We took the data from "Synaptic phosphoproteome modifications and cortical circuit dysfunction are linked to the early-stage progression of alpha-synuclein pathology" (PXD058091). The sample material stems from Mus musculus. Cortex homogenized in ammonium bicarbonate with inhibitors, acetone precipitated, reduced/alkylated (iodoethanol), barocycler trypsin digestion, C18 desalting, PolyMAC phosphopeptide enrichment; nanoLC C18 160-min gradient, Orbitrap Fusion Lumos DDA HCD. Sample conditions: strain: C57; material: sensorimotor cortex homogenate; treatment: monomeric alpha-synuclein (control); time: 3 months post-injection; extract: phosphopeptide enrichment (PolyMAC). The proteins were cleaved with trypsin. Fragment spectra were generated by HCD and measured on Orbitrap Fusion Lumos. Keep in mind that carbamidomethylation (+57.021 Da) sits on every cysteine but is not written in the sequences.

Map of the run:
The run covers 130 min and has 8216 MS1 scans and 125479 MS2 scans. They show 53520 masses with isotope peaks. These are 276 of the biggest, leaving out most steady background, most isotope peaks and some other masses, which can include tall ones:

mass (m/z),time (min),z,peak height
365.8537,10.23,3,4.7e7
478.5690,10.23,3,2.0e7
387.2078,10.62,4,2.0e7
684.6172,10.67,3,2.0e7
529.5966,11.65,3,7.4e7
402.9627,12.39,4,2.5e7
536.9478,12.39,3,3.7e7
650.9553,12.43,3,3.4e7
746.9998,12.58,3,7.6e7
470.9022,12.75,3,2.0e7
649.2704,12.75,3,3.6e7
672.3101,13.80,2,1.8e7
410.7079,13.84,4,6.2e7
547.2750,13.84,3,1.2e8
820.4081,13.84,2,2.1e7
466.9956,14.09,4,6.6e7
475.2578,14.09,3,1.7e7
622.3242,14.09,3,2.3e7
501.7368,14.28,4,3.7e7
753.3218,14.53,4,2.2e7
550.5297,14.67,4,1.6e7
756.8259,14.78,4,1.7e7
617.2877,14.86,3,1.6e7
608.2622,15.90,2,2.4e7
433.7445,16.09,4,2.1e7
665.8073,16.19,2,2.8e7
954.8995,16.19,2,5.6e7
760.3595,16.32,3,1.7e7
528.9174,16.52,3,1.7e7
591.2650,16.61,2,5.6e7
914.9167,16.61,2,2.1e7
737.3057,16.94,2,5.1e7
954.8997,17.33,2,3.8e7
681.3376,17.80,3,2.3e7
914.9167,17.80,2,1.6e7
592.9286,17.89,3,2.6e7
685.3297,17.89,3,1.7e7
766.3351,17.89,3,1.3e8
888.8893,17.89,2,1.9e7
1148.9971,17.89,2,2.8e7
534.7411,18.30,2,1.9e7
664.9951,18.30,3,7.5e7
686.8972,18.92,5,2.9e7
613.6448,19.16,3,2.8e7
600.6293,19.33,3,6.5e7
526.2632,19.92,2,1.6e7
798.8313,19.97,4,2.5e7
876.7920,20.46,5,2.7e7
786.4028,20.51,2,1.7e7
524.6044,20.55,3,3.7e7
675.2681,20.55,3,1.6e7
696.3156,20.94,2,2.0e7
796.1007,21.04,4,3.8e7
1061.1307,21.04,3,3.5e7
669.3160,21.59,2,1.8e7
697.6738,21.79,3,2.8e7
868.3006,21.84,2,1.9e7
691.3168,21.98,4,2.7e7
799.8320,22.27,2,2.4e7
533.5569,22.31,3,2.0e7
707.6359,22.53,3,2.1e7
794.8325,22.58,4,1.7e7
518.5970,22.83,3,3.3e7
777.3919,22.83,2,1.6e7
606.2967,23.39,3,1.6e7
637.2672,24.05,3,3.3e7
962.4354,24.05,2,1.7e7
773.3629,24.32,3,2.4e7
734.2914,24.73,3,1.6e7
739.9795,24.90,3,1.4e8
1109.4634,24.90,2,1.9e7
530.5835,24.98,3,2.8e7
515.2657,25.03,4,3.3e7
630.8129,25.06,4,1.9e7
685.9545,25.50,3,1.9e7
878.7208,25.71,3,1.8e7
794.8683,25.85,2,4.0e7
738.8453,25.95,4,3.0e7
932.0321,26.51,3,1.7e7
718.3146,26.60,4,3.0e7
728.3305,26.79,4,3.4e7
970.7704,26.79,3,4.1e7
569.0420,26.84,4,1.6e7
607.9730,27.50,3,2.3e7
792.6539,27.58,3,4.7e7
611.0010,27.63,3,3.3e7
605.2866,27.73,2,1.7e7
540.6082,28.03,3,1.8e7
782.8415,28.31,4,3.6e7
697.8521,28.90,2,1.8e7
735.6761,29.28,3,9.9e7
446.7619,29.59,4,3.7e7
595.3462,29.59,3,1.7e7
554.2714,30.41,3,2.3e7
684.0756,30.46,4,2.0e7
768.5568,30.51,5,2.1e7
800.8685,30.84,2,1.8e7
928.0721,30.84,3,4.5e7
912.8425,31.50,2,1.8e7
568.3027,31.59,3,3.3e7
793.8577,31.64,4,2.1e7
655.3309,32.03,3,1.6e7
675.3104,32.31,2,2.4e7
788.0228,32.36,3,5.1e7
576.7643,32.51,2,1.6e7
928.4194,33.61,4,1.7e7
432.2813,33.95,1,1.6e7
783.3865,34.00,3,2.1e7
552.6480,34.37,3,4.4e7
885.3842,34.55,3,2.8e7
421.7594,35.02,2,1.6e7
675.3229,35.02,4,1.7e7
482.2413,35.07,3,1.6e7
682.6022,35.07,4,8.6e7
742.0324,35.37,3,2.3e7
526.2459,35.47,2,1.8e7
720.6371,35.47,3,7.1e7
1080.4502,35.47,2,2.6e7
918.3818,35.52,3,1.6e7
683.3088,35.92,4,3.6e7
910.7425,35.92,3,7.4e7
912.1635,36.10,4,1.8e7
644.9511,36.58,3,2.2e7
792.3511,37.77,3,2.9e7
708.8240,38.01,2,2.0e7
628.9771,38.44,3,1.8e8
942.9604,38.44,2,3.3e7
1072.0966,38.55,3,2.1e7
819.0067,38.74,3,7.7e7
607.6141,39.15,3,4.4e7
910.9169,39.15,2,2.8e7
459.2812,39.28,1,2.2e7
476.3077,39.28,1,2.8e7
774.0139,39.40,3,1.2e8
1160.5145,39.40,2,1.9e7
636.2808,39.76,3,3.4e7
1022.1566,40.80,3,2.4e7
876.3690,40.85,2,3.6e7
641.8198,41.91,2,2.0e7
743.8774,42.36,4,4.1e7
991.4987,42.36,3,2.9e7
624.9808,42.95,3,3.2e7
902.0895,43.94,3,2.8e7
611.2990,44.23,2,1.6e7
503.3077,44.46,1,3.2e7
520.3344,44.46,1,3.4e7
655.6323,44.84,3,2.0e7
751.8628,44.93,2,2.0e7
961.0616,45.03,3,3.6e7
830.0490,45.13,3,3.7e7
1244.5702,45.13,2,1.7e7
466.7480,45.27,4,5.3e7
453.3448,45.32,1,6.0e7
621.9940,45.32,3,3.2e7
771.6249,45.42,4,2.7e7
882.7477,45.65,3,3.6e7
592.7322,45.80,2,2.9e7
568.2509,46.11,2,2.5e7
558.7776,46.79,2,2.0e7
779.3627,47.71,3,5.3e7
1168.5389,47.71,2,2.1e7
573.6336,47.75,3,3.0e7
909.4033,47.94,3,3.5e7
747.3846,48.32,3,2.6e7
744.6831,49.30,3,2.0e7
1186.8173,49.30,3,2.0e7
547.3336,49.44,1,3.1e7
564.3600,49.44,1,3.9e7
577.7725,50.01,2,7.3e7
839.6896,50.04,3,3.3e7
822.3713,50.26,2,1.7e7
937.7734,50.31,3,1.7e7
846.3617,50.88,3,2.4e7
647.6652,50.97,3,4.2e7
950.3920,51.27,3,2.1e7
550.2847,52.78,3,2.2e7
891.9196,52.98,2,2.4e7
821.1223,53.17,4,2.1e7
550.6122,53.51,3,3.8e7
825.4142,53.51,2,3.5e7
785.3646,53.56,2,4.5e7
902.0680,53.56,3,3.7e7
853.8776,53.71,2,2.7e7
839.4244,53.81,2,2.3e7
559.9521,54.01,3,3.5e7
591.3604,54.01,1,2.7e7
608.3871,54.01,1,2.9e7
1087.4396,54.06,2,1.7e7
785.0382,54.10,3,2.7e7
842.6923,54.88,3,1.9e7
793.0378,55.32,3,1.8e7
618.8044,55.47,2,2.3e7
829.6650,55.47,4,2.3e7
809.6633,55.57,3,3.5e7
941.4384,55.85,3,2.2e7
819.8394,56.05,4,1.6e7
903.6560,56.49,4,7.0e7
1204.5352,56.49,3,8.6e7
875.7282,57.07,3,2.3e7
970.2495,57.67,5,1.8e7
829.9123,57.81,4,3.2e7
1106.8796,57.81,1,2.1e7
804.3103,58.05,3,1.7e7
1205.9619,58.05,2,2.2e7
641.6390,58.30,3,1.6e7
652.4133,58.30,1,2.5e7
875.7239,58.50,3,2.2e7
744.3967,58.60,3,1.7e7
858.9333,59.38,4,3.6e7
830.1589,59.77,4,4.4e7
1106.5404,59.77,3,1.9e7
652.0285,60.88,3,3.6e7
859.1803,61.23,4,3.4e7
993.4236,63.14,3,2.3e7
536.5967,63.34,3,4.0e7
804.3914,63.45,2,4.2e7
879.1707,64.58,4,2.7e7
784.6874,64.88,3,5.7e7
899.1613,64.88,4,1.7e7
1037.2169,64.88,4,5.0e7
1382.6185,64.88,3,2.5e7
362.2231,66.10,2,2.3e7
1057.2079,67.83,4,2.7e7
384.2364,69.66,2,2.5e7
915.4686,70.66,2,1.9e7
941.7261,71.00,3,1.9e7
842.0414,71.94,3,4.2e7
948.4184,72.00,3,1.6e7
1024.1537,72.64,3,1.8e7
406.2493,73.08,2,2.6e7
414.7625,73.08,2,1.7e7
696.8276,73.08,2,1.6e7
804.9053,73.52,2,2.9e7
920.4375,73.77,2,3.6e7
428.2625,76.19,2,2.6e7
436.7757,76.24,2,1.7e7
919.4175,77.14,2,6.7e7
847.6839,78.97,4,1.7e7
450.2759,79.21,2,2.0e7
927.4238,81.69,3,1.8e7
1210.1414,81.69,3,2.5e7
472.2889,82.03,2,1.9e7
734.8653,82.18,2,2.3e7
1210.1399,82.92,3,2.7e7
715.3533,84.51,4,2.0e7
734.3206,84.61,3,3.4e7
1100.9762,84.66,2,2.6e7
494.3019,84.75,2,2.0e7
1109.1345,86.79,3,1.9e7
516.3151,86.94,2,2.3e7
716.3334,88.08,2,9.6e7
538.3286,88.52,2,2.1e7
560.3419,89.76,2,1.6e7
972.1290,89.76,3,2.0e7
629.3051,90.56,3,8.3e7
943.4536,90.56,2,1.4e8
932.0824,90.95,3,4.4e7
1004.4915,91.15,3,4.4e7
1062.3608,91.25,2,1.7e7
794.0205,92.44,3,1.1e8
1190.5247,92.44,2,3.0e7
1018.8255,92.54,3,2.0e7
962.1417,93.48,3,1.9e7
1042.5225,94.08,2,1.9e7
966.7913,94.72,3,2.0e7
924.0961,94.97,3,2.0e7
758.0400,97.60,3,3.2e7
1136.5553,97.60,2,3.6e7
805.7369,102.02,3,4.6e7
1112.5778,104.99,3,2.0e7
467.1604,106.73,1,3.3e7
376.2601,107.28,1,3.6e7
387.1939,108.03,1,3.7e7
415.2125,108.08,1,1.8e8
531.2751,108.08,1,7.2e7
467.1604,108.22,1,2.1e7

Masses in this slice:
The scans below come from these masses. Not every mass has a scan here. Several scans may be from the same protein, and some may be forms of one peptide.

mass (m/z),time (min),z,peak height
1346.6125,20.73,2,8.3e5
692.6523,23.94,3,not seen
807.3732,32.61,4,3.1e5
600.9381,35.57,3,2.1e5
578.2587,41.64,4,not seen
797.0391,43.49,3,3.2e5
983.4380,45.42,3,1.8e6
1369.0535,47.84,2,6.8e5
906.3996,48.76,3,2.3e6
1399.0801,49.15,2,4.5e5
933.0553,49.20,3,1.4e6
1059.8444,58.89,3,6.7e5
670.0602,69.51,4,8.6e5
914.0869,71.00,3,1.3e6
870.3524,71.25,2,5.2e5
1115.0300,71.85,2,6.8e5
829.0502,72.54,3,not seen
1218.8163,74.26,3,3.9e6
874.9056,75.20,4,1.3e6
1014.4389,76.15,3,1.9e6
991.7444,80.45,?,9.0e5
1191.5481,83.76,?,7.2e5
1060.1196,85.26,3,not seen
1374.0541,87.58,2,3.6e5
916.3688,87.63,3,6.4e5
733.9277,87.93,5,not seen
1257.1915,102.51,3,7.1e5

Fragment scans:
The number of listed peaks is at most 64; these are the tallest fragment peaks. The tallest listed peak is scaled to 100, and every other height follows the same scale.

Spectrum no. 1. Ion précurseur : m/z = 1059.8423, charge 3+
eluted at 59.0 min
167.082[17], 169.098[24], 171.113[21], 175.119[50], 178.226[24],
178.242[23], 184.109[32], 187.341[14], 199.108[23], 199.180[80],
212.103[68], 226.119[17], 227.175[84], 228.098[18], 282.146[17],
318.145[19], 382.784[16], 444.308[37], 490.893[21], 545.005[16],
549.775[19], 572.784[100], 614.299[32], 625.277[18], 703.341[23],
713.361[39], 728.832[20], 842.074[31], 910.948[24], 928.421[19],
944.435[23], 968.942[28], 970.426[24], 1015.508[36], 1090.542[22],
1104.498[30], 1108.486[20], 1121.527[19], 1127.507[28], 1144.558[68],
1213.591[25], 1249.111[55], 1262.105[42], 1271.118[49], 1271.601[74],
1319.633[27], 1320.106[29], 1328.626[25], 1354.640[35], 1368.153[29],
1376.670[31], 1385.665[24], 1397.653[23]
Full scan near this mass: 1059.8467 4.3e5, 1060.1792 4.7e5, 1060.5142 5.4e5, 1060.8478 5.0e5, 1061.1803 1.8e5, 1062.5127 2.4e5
Assignment: LLTPNPGYGTQVGTSPAPTT(ph)PTEEEDLRR [0.75]; LLTPNPGYGTQVGTSPAPT(ph)TPTEEEDLRR [0.05]; another sequence or form [0.20]
Source protein: Mucolipin-1 (Mcoln1, Q99J21)
Fragment ions (first sequence): y1 (175.119); y3 (444.308); y9 (1144.558); y9²⁺ (572.784); y17²⁺ (968.942); y23²⁺ (1271.601); y24²⁺ (1320.106); b2 (227.175); y10-H3PO4²⁺ (614.299); y11-H3PO4 (1328.626); y12-H3PO4²⁺ (713.361); y24-H3PO4²⁺ (1271.118); y26-H3PO4²⁺ (1376.670); a2 (199.180); int. PA (169.098); int. TP-CO (171.113); int. PN-CO (184.109); int. TP (199.108); int. PN (212.103); int. PGY (318.145)

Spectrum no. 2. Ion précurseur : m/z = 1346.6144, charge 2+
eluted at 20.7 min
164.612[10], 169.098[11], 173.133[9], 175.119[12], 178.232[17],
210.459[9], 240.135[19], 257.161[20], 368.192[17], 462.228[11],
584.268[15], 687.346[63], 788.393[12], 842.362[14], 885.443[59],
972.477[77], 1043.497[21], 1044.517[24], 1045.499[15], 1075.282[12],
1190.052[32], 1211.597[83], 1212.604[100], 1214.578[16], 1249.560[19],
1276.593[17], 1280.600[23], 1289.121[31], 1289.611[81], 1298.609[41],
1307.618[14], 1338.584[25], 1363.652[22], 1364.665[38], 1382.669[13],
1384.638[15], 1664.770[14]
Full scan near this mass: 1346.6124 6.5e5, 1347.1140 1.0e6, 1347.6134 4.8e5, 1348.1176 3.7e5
Assignment: AKPAAQSEEETATS(ph)PAASPTPQSAER [0.30]; AKPAAQS(ph)EEETATSPAASPTPQSAER [0.20]; AKPAAQSEEETAT(ph)SPAASPTPQSAER [0.20]; AKPAAQSEEET(ph)ATSPAASPTPQSAER [0.20]
Source protein: Eukaryotic translation initiation factor 3 subunit B (Eif3b, Q8JZQ9)
Fragment ions (first sequence): y1 (175.119); y4 (462.228); y6 (687.346); y7 (788.393); y8 (885.443); y9 (972.477); y10 (1043.497); y12 (1211.597); y13-H3PO4 (1280.600); int. PAA (240.135); int. PAAQ (368.192); int. PAAQSE (584.268); y12 iso1 (1212.604)

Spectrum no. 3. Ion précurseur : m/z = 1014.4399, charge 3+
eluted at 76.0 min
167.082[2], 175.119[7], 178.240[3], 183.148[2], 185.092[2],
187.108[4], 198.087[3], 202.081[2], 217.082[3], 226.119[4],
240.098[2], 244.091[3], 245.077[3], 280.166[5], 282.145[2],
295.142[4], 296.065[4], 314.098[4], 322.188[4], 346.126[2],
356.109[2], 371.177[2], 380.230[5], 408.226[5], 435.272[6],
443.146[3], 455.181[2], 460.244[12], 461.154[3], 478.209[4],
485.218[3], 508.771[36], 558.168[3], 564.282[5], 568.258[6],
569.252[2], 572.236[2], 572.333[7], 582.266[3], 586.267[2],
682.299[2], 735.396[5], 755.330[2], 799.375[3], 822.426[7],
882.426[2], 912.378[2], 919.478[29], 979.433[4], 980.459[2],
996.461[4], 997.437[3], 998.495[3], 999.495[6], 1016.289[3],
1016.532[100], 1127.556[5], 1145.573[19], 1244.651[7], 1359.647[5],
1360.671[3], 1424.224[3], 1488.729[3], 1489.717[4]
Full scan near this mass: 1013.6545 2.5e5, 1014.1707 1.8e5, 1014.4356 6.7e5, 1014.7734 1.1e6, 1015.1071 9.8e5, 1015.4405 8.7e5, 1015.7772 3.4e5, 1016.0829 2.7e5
Assignment: AGS(ph)PLCNSNLQDSEEDVEPPSYHLFR [0.95]
Source protein: Rho GTPase-activating protein 35 (Arhgap35, Q91YM2)
Fragment ions: y1 (175.119); y2 (322.188); y3 (435.272); y4 (572.333); y5 (735.396); y6 (822.426); y7 (919.478); y7²⁺ (460.244); y8 (1016.532); y8²⁺ (508.771); y9 (1145.573); y10 (1244.651); y12 (1488.729); b3 (296.065); y8-NH3 (999.495); y9-H2O (1127.556); y9-H2O²⁺ (564.282); b3-H3PO4 (198.087); b4-H3PO4 (295.142); b5-H3PO4 (408.226); b6-H3PO4 (568.258); b7-H3PO4 (682.299); b10-H3PO4 (996.461); int. PS-H2O (167.082); int. PS (185.092); int. NS (202.081); int. SE (217.082); int. QD (244.091); int. ED (245.077); int. PPS (282.145); int. SEE (346.126); int. PLC (371.177); int. DSEE (461.154); int. PLCN (485.218); int. PPSYH (582.266)

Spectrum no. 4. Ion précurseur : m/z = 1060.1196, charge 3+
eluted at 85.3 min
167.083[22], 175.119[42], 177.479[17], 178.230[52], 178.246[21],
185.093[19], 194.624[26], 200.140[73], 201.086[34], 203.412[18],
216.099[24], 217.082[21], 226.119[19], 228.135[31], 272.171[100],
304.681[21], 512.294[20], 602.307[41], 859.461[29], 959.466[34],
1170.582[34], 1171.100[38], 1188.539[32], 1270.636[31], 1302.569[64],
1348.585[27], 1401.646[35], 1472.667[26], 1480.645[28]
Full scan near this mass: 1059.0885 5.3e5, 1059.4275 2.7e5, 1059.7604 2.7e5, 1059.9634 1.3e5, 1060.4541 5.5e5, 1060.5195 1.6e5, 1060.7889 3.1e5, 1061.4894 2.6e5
Assignment: NIIEATHMYDNVAEACSTTEEVFNS(ph)PR [0.90]
Source protein: Rho GTPase-activating protein 35 (Arhgap35, Q91YM2)
Fragment ions: y1 (175.119); y2 (272.171); b2 (228.135); b10 (1188.539); b11 (1302.569); b12 (1401.646); b13 (1472.667); y5-H3PO4 (602.307); y8-H3PO4 (959.466); a2 (200.140); int. EA (201.086)

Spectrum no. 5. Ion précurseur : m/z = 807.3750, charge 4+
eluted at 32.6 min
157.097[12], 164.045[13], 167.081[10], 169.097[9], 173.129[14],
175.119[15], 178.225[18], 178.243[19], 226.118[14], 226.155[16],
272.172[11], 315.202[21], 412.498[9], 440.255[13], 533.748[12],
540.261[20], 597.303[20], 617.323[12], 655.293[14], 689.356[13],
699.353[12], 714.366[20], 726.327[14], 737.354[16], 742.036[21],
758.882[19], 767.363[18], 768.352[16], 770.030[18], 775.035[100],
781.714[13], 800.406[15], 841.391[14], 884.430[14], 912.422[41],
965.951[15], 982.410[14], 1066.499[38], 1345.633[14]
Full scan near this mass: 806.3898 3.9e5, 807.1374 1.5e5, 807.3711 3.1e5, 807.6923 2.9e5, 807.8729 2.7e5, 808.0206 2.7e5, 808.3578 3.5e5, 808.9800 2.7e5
Assignment: KPGNNEGSGAPSPLSKSS(ph)PATTVTS(ph)PNSTPAK [0.15]; KPGNNEGSGAPS(ph)PLSKSSPATTVTS(ph)PNSTPAK [0.15]; another sequence or form [0.70]
Source protein: Clathrin coat assembly protein AP180 (Snap91, Q61548), if the peptide is right
Fragment ions (first sequence): y3 (315.202); y6 (617.323); y7 (714.366); y9 (982.410); b2 (226.155); b9 (841.391); b10 (912.422); y9-H3PO4 (884.430); int. GAP (226.118)

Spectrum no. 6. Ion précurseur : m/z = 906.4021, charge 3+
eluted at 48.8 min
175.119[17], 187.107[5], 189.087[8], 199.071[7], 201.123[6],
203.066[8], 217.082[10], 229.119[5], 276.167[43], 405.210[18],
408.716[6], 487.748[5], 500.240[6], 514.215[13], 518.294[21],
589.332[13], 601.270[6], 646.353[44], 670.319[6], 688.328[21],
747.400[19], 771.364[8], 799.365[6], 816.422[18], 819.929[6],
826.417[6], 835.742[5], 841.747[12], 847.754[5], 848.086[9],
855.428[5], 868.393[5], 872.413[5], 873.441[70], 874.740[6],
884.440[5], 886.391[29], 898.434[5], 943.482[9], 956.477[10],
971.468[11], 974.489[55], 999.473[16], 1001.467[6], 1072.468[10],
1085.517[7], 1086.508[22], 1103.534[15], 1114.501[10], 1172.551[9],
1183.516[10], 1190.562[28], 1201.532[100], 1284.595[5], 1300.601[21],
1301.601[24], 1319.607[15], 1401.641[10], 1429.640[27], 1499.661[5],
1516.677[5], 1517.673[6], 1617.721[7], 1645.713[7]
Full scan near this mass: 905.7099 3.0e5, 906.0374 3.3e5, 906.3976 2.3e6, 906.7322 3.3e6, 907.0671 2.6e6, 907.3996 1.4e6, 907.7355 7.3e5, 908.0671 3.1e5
Assignment: SDISERPSVDDVESETGS(ph)TGALETR [0.98]
Source protein: Phospholipid transfer protein C2CD2L (C2cd2l, Q80X80)
Fragment ions: y1 (175.119); y2 (276.167); y3 (405.210); y4 (518.294); y5 (589.332); y6 (646.353); y7 (747.400); y10 (1072.468); b2 (203.066); b6 (688.328); b8 (872.413); b10 (1086.508); b11 (1201.532); b11²⁺ (601.270); b12 (1300.601); b13 (1429.640); b14 (1516.677); b15 (1645.713); y8-H3PO4 (816.422); y8-H3PO4²⁺ (408.716); y9-H3PO4 (873.441); y10-H3PO4 (974.489); y10-H3PO4²⁺ (487.748); y11-H3PO4 (1103.534); y12-H3PO4 (1190.562); y13-H3PO4 (1319.607); b5-H2O (514.215); b6-H2O (670.319); b11-H2O (1183.516); b14-NH3 (1499.661); a13 (1401.641); a15 (1617.721); int. SV (187.107); int. SE-CO (189.087); int. SE-H2O (199.071); int. IS (201.123); int. SE (217.082); int. DI (229.119); b12 iso1 (1301.601); b14 iso1 (1517.673)

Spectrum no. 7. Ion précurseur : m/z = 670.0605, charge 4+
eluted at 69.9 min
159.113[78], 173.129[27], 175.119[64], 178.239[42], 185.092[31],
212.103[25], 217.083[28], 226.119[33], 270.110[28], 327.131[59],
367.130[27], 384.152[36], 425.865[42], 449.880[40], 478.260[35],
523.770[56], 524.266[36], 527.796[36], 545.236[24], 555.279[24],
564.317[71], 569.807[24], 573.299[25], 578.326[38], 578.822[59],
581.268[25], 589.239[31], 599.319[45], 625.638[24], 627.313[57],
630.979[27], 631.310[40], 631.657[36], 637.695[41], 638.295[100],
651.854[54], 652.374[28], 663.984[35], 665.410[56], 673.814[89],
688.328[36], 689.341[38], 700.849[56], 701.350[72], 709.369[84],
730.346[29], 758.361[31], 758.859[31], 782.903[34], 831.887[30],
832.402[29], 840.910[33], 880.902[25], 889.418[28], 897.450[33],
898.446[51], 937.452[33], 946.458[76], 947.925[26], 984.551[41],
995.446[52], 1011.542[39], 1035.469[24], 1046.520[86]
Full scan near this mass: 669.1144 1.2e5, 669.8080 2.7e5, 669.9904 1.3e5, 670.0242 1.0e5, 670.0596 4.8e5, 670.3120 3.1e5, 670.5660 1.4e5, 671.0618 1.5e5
Assignment: VGDTSLDPNDFDFTVTGRGS(ph)PSRR as its M+1 isotope [0.55]; VGDTSLDPNDFDFTVT(ph)GRGSPSRR as its M+1 isotope [0.20]; VGDTSLDPNDFDFTVTGRGSPS(ph)RR as its M+1 isotope [0.10]
Source protein: Methyl-CpG-binding protein 2 (Mecp2, Q9Z2D6)
Fragment ions (first sequence): y1 (175.119); y11²⁺ (627.313); y12²⁺ (700.849); y13²⁺ (758.361); y14²⁺ (831.887); y15²⁺ (889.418); b6 (573.299); b7 (688.328); y9-H2O (1035.469); y9-H3PO4²⁺ (478.260); y10-H3PO4²⁺ (527.796); y11-H3PO4²⁺ (578.326); y12-H3PO4²⁺ (651.854); y13-H3PO4²⁺ (709.369); y14-H3PO4²⁺ (782.903); y15-NH3²⁺ (880.902); y16-H3PO4²⁺ (897.450); b6-H2O (555.279); int. DPN (327.131); y12²⁺ iso1 (701.350); y13²⁺ iso1 (758.859)

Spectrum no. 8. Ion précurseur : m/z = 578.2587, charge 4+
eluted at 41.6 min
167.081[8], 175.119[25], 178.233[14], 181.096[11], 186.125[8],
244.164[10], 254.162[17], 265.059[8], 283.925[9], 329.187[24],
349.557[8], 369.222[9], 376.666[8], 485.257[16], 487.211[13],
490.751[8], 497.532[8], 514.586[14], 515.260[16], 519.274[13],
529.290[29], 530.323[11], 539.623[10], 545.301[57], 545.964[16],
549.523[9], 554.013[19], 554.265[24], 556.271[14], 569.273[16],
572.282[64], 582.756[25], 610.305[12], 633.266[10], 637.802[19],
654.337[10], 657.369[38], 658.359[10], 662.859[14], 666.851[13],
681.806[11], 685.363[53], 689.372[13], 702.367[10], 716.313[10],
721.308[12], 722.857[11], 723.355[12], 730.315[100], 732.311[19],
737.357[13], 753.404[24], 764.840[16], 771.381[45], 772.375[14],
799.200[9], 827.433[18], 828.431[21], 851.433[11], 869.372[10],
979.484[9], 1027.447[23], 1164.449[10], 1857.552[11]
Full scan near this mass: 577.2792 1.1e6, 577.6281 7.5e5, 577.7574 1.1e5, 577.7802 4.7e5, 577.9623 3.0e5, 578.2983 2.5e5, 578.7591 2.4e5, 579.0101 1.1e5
Assignment: GSRVNGLPS(ph)PTHSAHCSFYR [0.90]
Source protein: Serine/threonine-protein kinase DCLK1 (Dclk1, Q9JLM8)
Fragment ions: y1 (175.119); y3 (485.257); y4 (572.282); y5 (732.311); y6 (869.372); y8 (1027.447); y9²⁺ (582.756); y10²⁺ (633.266); y11²⁺ (681.806); y12-H3PO4²⁺ (716.313); y13-H3PO4²⁺ (764.840); b6-NH3 (554.265)

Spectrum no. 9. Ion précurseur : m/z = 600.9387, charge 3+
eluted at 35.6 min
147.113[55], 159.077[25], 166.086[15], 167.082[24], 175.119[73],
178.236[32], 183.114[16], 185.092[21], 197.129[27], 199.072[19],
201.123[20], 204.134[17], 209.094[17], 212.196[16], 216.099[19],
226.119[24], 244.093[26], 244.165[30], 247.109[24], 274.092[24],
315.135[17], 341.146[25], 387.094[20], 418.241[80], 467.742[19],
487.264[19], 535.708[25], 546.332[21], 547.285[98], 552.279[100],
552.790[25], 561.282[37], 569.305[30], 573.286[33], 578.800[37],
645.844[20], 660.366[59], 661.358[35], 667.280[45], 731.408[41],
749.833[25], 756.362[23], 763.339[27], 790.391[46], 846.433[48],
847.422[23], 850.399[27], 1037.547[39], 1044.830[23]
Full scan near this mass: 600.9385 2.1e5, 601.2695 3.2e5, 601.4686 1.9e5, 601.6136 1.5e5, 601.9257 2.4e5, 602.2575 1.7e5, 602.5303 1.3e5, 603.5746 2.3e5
Assignment: TRS(ph)LECQDALETAAR [0.65]; T(ph)RSLECQDALETAAR [0.35]
Source protein: ATP-binding cassette sub-family C member 5 (Abcc5, Q9R1X5)
Fragment ions (first sequence): y1 (175.119); y4 (418.241); y5 (547.285); y6 (660.366); y7 (731.408); y8 (846.433); b5 (667.280); b8²⁺ (535.708); b5-H3PO4 (569.305)

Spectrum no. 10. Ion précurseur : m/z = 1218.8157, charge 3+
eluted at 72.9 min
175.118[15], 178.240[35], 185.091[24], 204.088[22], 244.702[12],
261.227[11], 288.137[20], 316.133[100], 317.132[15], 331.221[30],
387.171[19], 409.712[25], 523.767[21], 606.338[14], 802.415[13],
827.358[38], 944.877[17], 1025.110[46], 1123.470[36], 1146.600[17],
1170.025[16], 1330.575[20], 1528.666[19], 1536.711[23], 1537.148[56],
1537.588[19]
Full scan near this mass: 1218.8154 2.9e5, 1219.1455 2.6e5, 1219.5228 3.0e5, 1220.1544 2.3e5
Assignment: (ac)-AAMAPGGGGS(ph)GSGVNPFLS(ph)DSDEDDDEVAATEDRR [0.15]; (ac)-AAMAPGGGGSGSGVNPFLS(ph)DS(ph)DEDDDEVAATEDRR [0.15]; (ac)-AAMAPGGGGSGS(ph)GVNPFLS(ph)DSDEDDDEVAATEDRR [0.15]; (ac)-AAMAPGGGGS(ph)GSGVNPFLSDS(ph)DEDDDEVAATEDRR [0.15]; another sequence or form [0.40]
Source protein: RAB11-binding protein RELCH (Relch, Q148V7), if the peptide is right
Fragment ions (first sequence): y1 (175.118); y2 (331.221); y7²⁺ (409.712); y9²⁺ (523.767); b2 (185.091); b3 (316.133); b4 (387.171); a3 (288.137)

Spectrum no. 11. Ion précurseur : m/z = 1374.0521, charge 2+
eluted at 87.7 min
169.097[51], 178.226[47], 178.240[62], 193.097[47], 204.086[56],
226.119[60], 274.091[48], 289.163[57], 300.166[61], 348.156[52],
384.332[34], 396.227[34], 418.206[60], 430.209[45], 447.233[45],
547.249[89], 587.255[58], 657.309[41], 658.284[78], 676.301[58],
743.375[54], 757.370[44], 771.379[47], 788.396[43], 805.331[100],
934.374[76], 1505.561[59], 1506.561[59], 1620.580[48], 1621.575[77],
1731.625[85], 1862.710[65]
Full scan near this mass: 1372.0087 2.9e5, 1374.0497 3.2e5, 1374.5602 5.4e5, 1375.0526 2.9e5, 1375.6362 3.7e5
Assignment: GGNVFEALIQDDS(ph)EEEEEEEENR [0.90]
Source protein: ATP-binding cassette sub-family F member 1 (Abcf1, Q6P542)
Fragment ions: y2 (289.163); y3 (418.206); y4 (547.249); y6 (805.331); y7 (934.374); b8 (788.396); y12-H3PO4 (1505.561); y13-H3PO4 (1620.580); b7-NH3 (658.284); int. FEA (348.156); y12-H3PO4 iso1 (1506.561); y13-H3PO4 iso1 (1621.575)

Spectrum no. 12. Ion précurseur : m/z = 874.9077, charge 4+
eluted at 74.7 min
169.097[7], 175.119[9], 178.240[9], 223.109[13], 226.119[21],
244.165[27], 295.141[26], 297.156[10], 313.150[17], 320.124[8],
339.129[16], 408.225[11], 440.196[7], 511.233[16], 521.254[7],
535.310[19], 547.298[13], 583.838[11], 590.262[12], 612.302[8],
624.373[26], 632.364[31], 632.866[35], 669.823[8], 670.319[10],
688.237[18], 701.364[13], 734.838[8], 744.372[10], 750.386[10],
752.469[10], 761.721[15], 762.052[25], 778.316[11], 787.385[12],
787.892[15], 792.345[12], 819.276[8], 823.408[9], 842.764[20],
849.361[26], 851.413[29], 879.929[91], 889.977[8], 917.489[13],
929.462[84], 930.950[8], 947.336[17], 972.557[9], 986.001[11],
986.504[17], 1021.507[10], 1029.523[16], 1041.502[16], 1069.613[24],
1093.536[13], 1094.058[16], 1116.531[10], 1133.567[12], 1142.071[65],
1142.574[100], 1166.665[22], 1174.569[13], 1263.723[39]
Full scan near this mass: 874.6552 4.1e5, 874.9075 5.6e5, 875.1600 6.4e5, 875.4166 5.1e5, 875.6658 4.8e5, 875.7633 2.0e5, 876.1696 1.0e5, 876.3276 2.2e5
Assignment: (pyro)-QSGT(ph)PPGMGAPGIPGASIVGGAGGREPSTTSGGGQLNR [0.60]; (pyro)-QS(ph)GTPPGMGAPGIPGASIVGGAGGREPSTTSGGGQLNR [0.25]
Source protein: RAB11-binding protein RELCH (Relch, Q148V7)
Fragment ions (first sequence): y1 (175.119); y7 (701.364); y12 (1174.569); y16²⁺ (787.385); y18²⁺ (851.413); y19²⁺ (879.929); y20²⁺ (929.462); y21²⁺ (986.001); y22²⁺ (1029.523); y24²⁺ (1093.536); y25²⁺ (1142.071); y25³⁺ (761.721); b7 (688.237); b8 (819.276); b10 (947.336); y25-NH3²⁺ (1133.567); b4-H3PO4 (339.129); b7-H3PO4 (590.262); b9-H3PO4 (778.316); b10-H3PO4 (849.361); b13-H3PO4 (1116.531); int. AP (169.097); int. GAP (226.119); int. PGAS (313.150); int. PPGMG (440.196); int. PPGMGA (511.233); y25³⁺ iso1 (762.052); y16²⁺ iso1 (787.892); y21²⁺ iso1 (986.504); y25²⁺ iso1 (1142.574)

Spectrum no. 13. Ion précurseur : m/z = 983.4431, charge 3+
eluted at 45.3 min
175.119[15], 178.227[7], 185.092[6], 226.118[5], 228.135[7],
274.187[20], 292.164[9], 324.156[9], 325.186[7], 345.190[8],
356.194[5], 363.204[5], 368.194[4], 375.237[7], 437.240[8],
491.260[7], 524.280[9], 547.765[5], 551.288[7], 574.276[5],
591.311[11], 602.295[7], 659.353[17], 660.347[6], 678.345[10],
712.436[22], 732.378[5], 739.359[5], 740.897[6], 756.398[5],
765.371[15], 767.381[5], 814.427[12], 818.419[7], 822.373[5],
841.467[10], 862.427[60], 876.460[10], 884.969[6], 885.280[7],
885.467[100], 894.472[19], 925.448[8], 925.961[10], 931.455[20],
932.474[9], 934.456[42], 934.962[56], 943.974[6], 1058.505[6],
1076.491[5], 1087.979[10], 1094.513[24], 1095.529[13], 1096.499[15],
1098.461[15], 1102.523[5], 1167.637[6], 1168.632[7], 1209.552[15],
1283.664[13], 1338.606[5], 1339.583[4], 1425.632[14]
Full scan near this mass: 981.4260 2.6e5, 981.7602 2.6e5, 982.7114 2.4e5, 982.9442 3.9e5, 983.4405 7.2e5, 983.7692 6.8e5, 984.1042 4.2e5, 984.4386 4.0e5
Assignment: YKAQPAPPELNSESEDYS(ph)PSSSETVR [0.90]
Source protein: Serine/threonine-protein kinase DCLK1 (Dclk1, Q9JLM8)
Fragment ions: y1 (175.119); y2 (274.187); y3 (375.237); y5 (591.311); y6 (678.345); y7 (765.371); y8 (862.427); b2 (292.164); b3 (363.204); b4 (491.260); b6 (659.353); b7 (756.398); y5-NH3 (574.276); y9-H3PO4 (931.455); y10-H3PO4 (1094.513); y10-H3PO4²⁺ (547.765); y11-H3PO4 (1209.552); y12-H3PO4 (1338.606); y13-H3PO4 (1425.632); y20-H3PO4²⁺ (1096.499); b3-H2O (345.190); int. PPE (324.156); int. AQPA (368.194); int. PPEL (437.240)

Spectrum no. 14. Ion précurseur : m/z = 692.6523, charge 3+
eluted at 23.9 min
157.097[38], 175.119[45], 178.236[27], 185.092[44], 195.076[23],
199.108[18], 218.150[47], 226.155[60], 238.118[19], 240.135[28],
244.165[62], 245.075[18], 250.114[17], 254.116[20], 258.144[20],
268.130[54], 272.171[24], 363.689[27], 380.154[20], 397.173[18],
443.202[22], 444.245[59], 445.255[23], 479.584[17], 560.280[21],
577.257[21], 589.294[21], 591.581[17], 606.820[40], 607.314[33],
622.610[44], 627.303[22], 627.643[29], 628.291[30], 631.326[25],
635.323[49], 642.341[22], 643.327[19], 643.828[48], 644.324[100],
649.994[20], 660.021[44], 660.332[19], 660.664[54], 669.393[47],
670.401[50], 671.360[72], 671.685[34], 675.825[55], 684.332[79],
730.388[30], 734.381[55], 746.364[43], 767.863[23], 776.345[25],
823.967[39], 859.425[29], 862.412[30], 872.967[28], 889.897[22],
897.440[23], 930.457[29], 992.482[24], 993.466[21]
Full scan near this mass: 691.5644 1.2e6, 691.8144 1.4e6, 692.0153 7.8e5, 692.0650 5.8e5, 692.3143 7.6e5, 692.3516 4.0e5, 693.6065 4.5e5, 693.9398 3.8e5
Assignment: SPS(ph)QEPSAPGKAEAVGEQAR [0.90]; S(ph)PSQEPSAPGKAEAVGEQAR [0.05]
Source protein: Eukaryotic translation initiation factor 3 subunit B (Eif3b, Q8JZQ9)
Fragment ions (first sequence): y1 (175.119); y5 (560.280); y7 (730.388); y8 (859.425); y9 (930.457); y12²⁺ (606.820); y13²⁺ (642.341); y15²⁺ (734.381); b2 (185.092); y18-H3PO4²⁺ (897.440); b3-H3PO4 (254.116); a2 (157.097)

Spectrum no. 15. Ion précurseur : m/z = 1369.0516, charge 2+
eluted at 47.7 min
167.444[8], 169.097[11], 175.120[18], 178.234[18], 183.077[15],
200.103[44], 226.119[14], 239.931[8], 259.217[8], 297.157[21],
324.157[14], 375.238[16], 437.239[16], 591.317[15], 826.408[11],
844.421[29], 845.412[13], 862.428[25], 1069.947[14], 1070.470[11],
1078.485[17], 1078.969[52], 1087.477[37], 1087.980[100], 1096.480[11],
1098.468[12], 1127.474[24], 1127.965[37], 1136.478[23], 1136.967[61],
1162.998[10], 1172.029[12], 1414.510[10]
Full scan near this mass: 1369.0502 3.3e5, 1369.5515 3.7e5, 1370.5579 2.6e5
Assignment: AQPAPPELNSESEDY(ph)S(ph)PSSSETVR [0.30]; AQPAPPELNSES(ph)EDYS(ph)PSSSETVR [0.25]; AQPAPPELNS(ph)ESEDYS(ph)PSSSETVR [0.20]; AQPAPPELNSESEDYS(ph)PSS(ph)SETVR [0.05]; another sequence or form [0.20]
Source protein: Serine/threonine-protein kinase DCLK1 (Dclk1, Q9JLM8), if the peptide is right
Fragment ions (first sequence): y1 (175.120); y3 (375.238); y5 (591.317); y8 (862.428); b2 (200.103); b3 (297.157); y8-H2O (844.421); y8-NH3 (845.412); y20-H3PO4²⁺ (1136.478); b2-NH3 (183.077); int. PPE (324.157); int. PPEL (437.239)

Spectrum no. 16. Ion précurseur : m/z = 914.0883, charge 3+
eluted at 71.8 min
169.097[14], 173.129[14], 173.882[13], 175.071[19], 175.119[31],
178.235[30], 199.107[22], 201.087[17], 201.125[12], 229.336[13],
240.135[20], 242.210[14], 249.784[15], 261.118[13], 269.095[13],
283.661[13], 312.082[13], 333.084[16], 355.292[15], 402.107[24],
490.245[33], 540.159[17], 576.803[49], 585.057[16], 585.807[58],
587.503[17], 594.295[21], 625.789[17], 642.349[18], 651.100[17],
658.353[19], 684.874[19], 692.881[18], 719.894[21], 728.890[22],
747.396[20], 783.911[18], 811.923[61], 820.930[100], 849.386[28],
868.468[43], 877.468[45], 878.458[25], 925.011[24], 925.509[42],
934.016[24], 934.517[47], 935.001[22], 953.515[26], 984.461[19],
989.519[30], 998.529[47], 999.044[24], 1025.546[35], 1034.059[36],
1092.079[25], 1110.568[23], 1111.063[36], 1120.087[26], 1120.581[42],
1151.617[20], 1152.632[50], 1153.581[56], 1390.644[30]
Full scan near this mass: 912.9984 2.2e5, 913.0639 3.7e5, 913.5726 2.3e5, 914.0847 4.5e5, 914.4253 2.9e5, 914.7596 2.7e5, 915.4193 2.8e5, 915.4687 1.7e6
Assignment: SSS(ph)CGDAELLGQATLPVGSPSRPMSR [0.70]; S(ph)SSCGDAELLGQATLPVGSPSRPMSR [0.10]; SS(ph)SCGDAELLGQATLPVGSPSRPMSR [0.10]
Source protein: Phospholipid transfer protein C2CD2L (C2cd2l, Q80X80)
Fragment ions (first sequence): y1 (175.119); y4 (490.245); y11²⁺ (585.807); y12²⁺ (642.349); y16²⁺ (820.930); y17²⁺ (877.468); y18²⁺ (934.016); y19²⁺ (998.529); y20²⁺ (1034.059); y22²⁺ (1120.087); b2 (175.071); y11-NH3 (1153.581); y11-H2O²⁺ (576.803); y15-NH3²⁺ (783.911); y16-H2O²⁺ (811.923); y17-H2O²⁺ (868.468); y18-H2O²⁺ (925.011); y18-NH3²⁺ (925.509); y20-NH3²⁺ (1025.546); int. AE (201.087); int. CGD (333.084); y18²⁺ iso1 (934.517); y22²⁺ iso1 (1120.581)

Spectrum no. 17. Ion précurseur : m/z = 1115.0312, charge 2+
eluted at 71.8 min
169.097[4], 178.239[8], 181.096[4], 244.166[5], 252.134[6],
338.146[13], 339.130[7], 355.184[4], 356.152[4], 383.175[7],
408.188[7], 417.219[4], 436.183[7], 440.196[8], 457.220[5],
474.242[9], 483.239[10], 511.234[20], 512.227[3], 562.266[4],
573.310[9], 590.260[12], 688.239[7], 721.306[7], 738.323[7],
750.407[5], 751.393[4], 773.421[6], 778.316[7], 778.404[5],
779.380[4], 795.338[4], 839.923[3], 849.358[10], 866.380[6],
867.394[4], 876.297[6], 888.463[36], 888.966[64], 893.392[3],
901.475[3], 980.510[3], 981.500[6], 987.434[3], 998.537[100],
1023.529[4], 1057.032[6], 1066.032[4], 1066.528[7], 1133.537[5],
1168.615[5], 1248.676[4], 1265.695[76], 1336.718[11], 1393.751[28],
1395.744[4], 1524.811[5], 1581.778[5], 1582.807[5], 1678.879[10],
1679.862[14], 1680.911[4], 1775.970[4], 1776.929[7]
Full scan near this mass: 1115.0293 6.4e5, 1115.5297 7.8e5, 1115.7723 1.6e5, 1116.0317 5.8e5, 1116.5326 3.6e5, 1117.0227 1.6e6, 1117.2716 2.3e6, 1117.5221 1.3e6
Assignment: QSGT(ph)PPGMGAPGIPGASIVGGAGGR [0.80]; QS(ph)GTPPGMGAPGIPGASIVGGAGGR [0.15]
Source protein: RAB11-binding protein RELCH (Relch, Q148V7)
Fragment ions (first sequence): y5 (417.219); y6 (474.242); y7 (573.310); y9 (773.421); y11 (901.475); y12 (998.537); y15 (1265.695); y16 (1336.718); y17 (1393.751); y18 (1524.811); y20 (1678.879); y20²⁺ (839.923); y21²⁺ (888.463); y6-NH3 (457.220); y12-H2O (980.510); y12-NH3 (981.500); y15-NH3 (1248.676); b4-H3PO4 (356.152); b7-NH3 (688.239); b8-H3PO4 (738.323); b9-H3PO4 (795.338); b9-NH3 (876.297); b10-H3PO4 (866.380); b13-H3PO4 (1133.537); precursor-H3PO4²⁺ (1066.032); int. AP (169.097); int. PPG (252.134); int. PPGM (383.175); int. PPGMG (440.196); int. PPGMGA (511.234); y21²⁺ iso1 (888.966); precursor-H3PO4²⁺ iso1 (1066.528)

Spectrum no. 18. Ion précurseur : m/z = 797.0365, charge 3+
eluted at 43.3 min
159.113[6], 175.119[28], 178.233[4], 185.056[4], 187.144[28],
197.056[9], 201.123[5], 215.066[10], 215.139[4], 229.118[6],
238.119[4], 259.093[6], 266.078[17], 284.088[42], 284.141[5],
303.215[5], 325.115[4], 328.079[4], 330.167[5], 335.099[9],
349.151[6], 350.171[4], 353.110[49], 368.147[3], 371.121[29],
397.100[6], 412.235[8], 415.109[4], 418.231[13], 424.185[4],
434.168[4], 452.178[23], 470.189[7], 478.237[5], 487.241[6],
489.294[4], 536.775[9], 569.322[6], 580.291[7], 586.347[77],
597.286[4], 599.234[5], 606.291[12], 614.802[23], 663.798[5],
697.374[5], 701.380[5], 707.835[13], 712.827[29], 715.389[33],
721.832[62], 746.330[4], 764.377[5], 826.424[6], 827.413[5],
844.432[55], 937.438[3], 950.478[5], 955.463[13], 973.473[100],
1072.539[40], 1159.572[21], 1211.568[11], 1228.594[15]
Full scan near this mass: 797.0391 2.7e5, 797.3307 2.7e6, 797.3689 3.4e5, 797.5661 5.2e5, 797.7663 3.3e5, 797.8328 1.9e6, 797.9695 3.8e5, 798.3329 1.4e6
Assignment: no reliable match

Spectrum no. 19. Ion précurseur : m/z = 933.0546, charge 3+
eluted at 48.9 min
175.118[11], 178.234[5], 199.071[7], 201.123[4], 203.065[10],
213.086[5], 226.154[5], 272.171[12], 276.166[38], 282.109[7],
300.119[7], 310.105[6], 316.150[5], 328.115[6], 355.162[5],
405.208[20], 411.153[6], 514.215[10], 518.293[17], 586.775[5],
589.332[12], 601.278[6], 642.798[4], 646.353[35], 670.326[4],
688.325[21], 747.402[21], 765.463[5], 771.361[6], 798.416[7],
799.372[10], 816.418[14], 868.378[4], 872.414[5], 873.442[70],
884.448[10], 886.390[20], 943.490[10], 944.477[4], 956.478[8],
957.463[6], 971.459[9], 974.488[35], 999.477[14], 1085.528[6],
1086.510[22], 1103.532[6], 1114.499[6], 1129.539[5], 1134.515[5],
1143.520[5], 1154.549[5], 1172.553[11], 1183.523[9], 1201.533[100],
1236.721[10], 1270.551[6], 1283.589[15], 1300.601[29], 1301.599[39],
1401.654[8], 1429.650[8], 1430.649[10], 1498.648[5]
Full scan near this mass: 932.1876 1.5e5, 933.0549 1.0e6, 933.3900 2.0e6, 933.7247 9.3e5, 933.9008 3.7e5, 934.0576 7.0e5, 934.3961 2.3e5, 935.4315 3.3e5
Against scan 6, the neutral mass is about 79.96 Da heavier. Recurring here: that scan's b13, y1, y2, y3, y4, y5, y6 and y7.
Assignment: SDISERPSVDDVES(ph)ETGS(ph)TGALETR [0.98]
Source protein: Phospholipid transfer protein C2CD2L (C2cd2l, Q80X80)
Fragment ions: y1 (175.118); y2 (276.166); y3 (405.208); y4 (518.293); y5 (589.332); y6 (646.353); y7 (747.402); b2 (203.065); b3 (316.150); b6 (688.325); b8 (872.414); b10 (1086.510); b11 (1201.533); b11²⁺ (601.278); b12 (1300.601); b13 (1429.650); y8-H3PO4 (816.418); y9-H3PO4 (873.442); y10-H3PO4 (974.488); y11-H3PO4 (1103.532); y12-H3PO4 (1270.551); b5-H2O (514.215); b6-H2O (670.326); b11-H2O (1183.523); b12-NH3 (1283.589); b14-H3PO4 (1498.648); a13 (1401.654); int. IS (201.123); b12 iso1 (1301.599); b13 iso1 (1430.649)

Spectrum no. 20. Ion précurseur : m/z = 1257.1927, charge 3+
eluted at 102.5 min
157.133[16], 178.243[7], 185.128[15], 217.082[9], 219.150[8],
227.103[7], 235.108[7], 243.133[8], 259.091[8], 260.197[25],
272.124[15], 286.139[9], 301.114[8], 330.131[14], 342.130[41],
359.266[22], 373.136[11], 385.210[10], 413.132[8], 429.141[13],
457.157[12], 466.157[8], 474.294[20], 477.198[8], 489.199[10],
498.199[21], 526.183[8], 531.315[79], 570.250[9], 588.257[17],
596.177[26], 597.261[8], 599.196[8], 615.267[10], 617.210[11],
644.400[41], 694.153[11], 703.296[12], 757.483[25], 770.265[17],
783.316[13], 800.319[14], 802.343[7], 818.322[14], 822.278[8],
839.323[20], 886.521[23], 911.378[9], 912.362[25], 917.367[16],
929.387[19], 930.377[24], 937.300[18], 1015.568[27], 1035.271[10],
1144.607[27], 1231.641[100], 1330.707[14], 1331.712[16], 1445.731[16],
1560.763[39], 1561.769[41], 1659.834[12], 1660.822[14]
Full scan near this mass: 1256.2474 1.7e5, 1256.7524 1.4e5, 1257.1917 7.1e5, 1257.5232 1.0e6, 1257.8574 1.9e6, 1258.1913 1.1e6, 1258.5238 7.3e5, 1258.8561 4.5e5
Assignment: ALENGEADEPS(ph)FS(ph)DPEDFVDDVSEEELLGDVLK [0.99]
Source protein: Eukaryotic translation initiation factor 3 subunit B (Eif3b, Q8JZQ9)
Fragment ions: y2 (260.197); y3 (359.266); y4 (474.294); y5 (531.315); y6 (644.400); y7 (757.483); y8 (886.521); y9 (1015.568); y10 (1144.607); y11 (1231.641); y12 (1330.707); y13 (1445.731); y14 (1560.763); y15 (1659.834); b2 (185.128); b9 (929.387); b8-NH3 (783.316); b9-H2O (911.378); b9-NH3 (912.362); a2 (157.133); int. SE (217.082); int. EP (227.103); int. LE (243.133); int. EE (259.091); int. GDV (272.124); int. LGD (286.139); int. ENG (301.114); int. VDD (330.131); int. DEP (342.130); int. GEAD (373.136); int. LGDV (385.210); int. DPED (457.157); int. DFVD (477.198); int. PEDF (489.199); int. PS(ph)FS(ph)D (694.153); int. PEDFVD (703.296); y12 iso1 (1331.712); y14 iso1 (1561.769)

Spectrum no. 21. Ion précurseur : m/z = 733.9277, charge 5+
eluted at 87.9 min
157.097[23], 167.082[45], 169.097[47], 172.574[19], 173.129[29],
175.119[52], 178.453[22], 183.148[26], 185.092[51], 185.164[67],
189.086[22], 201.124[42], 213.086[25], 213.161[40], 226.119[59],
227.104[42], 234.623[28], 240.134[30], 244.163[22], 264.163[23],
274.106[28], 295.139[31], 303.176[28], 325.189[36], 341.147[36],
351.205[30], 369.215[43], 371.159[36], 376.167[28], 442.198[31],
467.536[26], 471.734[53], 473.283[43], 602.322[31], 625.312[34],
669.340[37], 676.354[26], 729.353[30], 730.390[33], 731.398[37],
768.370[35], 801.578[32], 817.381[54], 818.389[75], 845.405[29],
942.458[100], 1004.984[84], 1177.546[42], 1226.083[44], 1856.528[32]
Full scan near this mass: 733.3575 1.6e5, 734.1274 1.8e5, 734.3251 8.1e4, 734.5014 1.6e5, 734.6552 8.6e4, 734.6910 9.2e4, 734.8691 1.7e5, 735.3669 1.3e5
Assignment: GPS(ph)PLVTMT(ph)PAVPAVTPVDEESSDGEPDQEAVQR [0.15]; GPSPLVTMT(ph)PAVPAVT(ph)PVDEESSDGEPDQEAVQR [0.10]; GPS(ph)PLVTMTPAVPAVT(ph)PVDEESSDGEPDQEAVQR [0.05]; another sequence or form [0.70]
Source protein: Serine/threonine-protein kinase SIK3 (Sik3, Q6P4S6), if the peptide is right
Fragment ions (first sequence): y1 (175.119); y2 (303.176); y4 (473.283); y5 (602.322); y6 (730.390); y7 (845.405); y8 (942.458); y8²⁺ (471.734)

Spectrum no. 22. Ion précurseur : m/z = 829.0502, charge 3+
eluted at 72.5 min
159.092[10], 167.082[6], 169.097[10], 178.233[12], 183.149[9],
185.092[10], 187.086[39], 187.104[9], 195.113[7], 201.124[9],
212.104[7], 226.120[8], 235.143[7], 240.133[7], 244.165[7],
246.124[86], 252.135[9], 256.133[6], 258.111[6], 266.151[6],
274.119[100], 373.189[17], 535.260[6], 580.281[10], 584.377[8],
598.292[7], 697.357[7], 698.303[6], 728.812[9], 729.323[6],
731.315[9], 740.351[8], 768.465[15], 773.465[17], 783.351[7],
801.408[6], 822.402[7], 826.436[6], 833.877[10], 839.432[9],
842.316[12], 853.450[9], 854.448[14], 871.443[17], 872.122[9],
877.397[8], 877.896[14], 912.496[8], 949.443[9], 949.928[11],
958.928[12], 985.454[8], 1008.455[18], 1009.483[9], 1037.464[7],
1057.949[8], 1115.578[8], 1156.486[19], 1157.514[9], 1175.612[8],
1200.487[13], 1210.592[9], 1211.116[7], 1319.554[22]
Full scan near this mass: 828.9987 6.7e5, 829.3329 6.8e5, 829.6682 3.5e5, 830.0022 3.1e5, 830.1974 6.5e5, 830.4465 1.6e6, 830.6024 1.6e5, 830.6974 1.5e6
Assignment: NSSPSISPNTSFASDGS(ph)PSPLGGIK as its M+1 isotope [0.40]; NSSPSISPNTSFAS(ph)DGSPSPLGGIK as its M+1 isotope [0.10]; another sequence or form [0.50]
Source protein: 5'-3' exoribonuclease 2 (Xrn2, Q9DBR1), if the peptide is right
Fragment ions (first sequence): y5²⁺ (244.165); y6 (584.377); y8 (768.465); y19²⁺ (949.928); b10 (985.454)

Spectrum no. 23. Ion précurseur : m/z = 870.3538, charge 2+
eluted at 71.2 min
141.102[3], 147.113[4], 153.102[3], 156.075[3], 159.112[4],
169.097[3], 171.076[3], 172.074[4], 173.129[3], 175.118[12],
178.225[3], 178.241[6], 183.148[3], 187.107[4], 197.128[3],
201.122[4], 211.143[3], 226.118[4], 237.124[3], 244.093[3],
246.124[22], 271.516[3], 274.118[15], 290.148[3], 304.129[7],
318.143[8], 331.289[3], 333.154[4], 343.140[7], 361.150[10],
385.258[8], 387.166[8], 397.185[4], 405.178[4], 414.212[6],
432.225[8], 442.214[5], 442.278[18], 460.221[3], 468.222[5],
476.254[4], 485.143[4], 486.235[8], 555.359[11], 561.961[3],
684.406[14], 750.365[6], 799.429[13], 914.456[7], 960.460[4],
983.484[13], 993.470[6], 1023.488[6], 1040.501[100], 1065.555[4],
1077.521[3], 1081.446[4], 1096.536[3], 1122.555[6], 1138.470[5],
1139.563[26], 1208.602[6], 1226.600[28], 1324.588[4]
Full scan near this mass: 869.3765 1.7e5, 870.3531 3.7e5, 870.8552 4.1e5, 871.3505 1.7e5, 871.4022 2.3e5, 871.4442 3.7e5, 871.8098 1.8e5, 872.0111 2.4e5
Assignment: TS(ph)FSVGS(ph)DDELGPIR [0.65]; T(ph)SFSVGS(ph)DDELGPIR [0.30]
Source protein: Rho GTPase-activating protein 35 (Arhgap35, Q91YM2)
Fragment ions (first sequence): y1 (175.118); y3 (385.258); y4 (442.278); y5 (555.359); y6 (684.406); y7 (799.429); y8 (914.456); y9 (1081.446); y10 (1138.470); y12 (1324.588); y9-H3PO4 (983.484); y10-H3PO4 (1040.501); y11-H3PO4 (1139.563); y12-H3PO4 (1226.600); b2-H3PO4 (171.076); b3-H3PO4 (318.143); b4-H3PO4 (405.178); b4-H2O (485.143); int. SV-CO (159.112); int. SV-H2O (169.097); int. PI-CO (183.148); int. SV (187.107); int. PI (211.143)

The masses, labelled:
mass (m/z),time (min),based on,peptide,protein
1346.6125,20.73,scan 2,AKPAAQSEEETATS(ph)PAASPTPQSAER (site uncertain),Eif3b
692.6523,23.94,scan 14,SPS(ph)QEPSAPGKAEAVGEQAR (site uncertain),Eif3b
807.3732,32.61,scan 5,KPGNNEGSGAPSPLSKSS(ph)PATTVTS(ph)PNSTPAK (only a guess),"Snap91, if the peptide is right"
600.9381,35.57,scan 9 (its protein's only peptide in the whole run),TRS(ph)LECQDALETAAR (site uncertain),Abcc5 (rests on one peptide)
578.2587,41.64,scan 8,GSRVNGLPS(ph)PTHSAHCSFYR,Dclk1
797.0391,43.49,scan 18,not assigned,-
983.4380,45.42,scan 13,YKAQPAPPELNSESEDYS(ph)PSSSETVR,Dclk1
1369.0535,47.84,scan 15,AQPAPPELNSESEDY(ph)S(ph)PSSSETVR (only a guess),"Dclk1, if the peptide is right"
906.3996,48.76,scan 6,SDISERPSVDDVESETGS(ph)TGALETR,C2cd2l
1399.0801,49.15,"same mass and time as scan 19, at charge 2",SDISERPSVDDVES(ph)ETGS(ph)TGALETR,C2cd2l
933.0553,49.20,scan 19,SDISERPSVDDVES(ph)ETGS(ph)TGALETR,C2cd2l
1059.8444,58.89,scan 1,LLTPNPGYGTQVGTSPAPTT(ph)PTEEEDLRR (site uncertain),Mcoln1
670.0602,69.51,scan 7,VGDTSLDPNDFDFTVTGRGS(ph)PSRR as its M+1 isotope (site uncertain),Mecp2
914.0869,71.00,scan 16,SSS(ph)CGDAELLGQATLPVGSPSRPMSR (site uncertain),C2cd2l
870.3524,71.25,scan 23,TS(ph)FSVGS(ph)DDELGPIR (site uncertain),Arhgap35
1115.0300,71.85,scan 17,QSGT(ph)PPGMGAPGIPGASIVGGAGGR (site uncertain),Relch
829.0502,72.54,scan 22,NSSPSISPNTSFASDGS(ph)PSPLGGIK as its M+1 isotope (only a guess),"Xrn2, if the peptide is right"
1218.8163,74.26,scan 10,(ac)-AAMAPGGGGS(ph)GSGVNPFLS(ph)DSDEDDDEVAATEDRR (only a guess),"Relch, if the peptide is right"
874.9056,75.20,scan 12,(pyro)-QSGT(ph)PPGMGAPGIPGASIVGGAGGREPSTTSGGGQLNR (site uncertain),Relch
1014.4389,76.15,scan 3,AGS(ph)PLCNSNLQDSEEDVEPPSYHLFR,Arhgap35
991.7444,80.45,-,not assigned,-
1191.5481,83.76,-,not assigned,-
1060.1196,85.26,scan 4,NIIEATHMYDNVAEACSTTEEVFNS(ph)PR,Arhgap35
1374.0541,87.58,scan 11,GGNVFEALIQDDS(ph)EEEEEEEENR,Abcf1
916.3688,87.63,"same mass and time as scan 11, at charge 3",GGNVFEALIQDDS(ph)EEEEEEEENR,Abcf1
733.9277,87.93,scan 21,GPS(ph)PLVTMT(ph)PAVPAVTPVDEESSDGEPDQEAVQR (only a guess),"Sik3, if the peptide is right"
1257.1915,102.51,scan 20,ALENGEADEPS(ph)FS(ph)DPEDFVDDVSEEELLGDVLK,Eif3b

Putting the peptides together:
- Scans 2, 14 and 20: 3 peptides of Eukaryotic translation initiation factor 3 subunit B (Eif3b, Q8JZQ9). These scans cover residues 62-107 and 131-163 of its 803 residues.
- Scans 3, 4 and 23: 3 peptides of Rho GTPase-activating protein 35 (Arhgap35, Q91YM2). These scans cover residues 946-998 and 1173-1187 of its 1499 residues.
- Scans 6, 16 and 19: 2 peptides of Phospholipid transfer protein C2CD2L (C2cd2l, Q80X80). These scans cover residues 356-381 and 606-630 of its 706 residues.
- Scans 8 and 13: 2 peptides of Serine/threonine-protein kinase DCLK1 (Dclk1, Q9JLM8). These scans cover residues 24-43 and 725-750 of its 756 residues. Scan 15 may belong here too.
- Scans 12 and 17: 2 peptides of RAB11-binding protein RELCH (Relch, Q148V7). These scans cover residues 140-177 of its 1216 residues. Scan 10 may belong here too.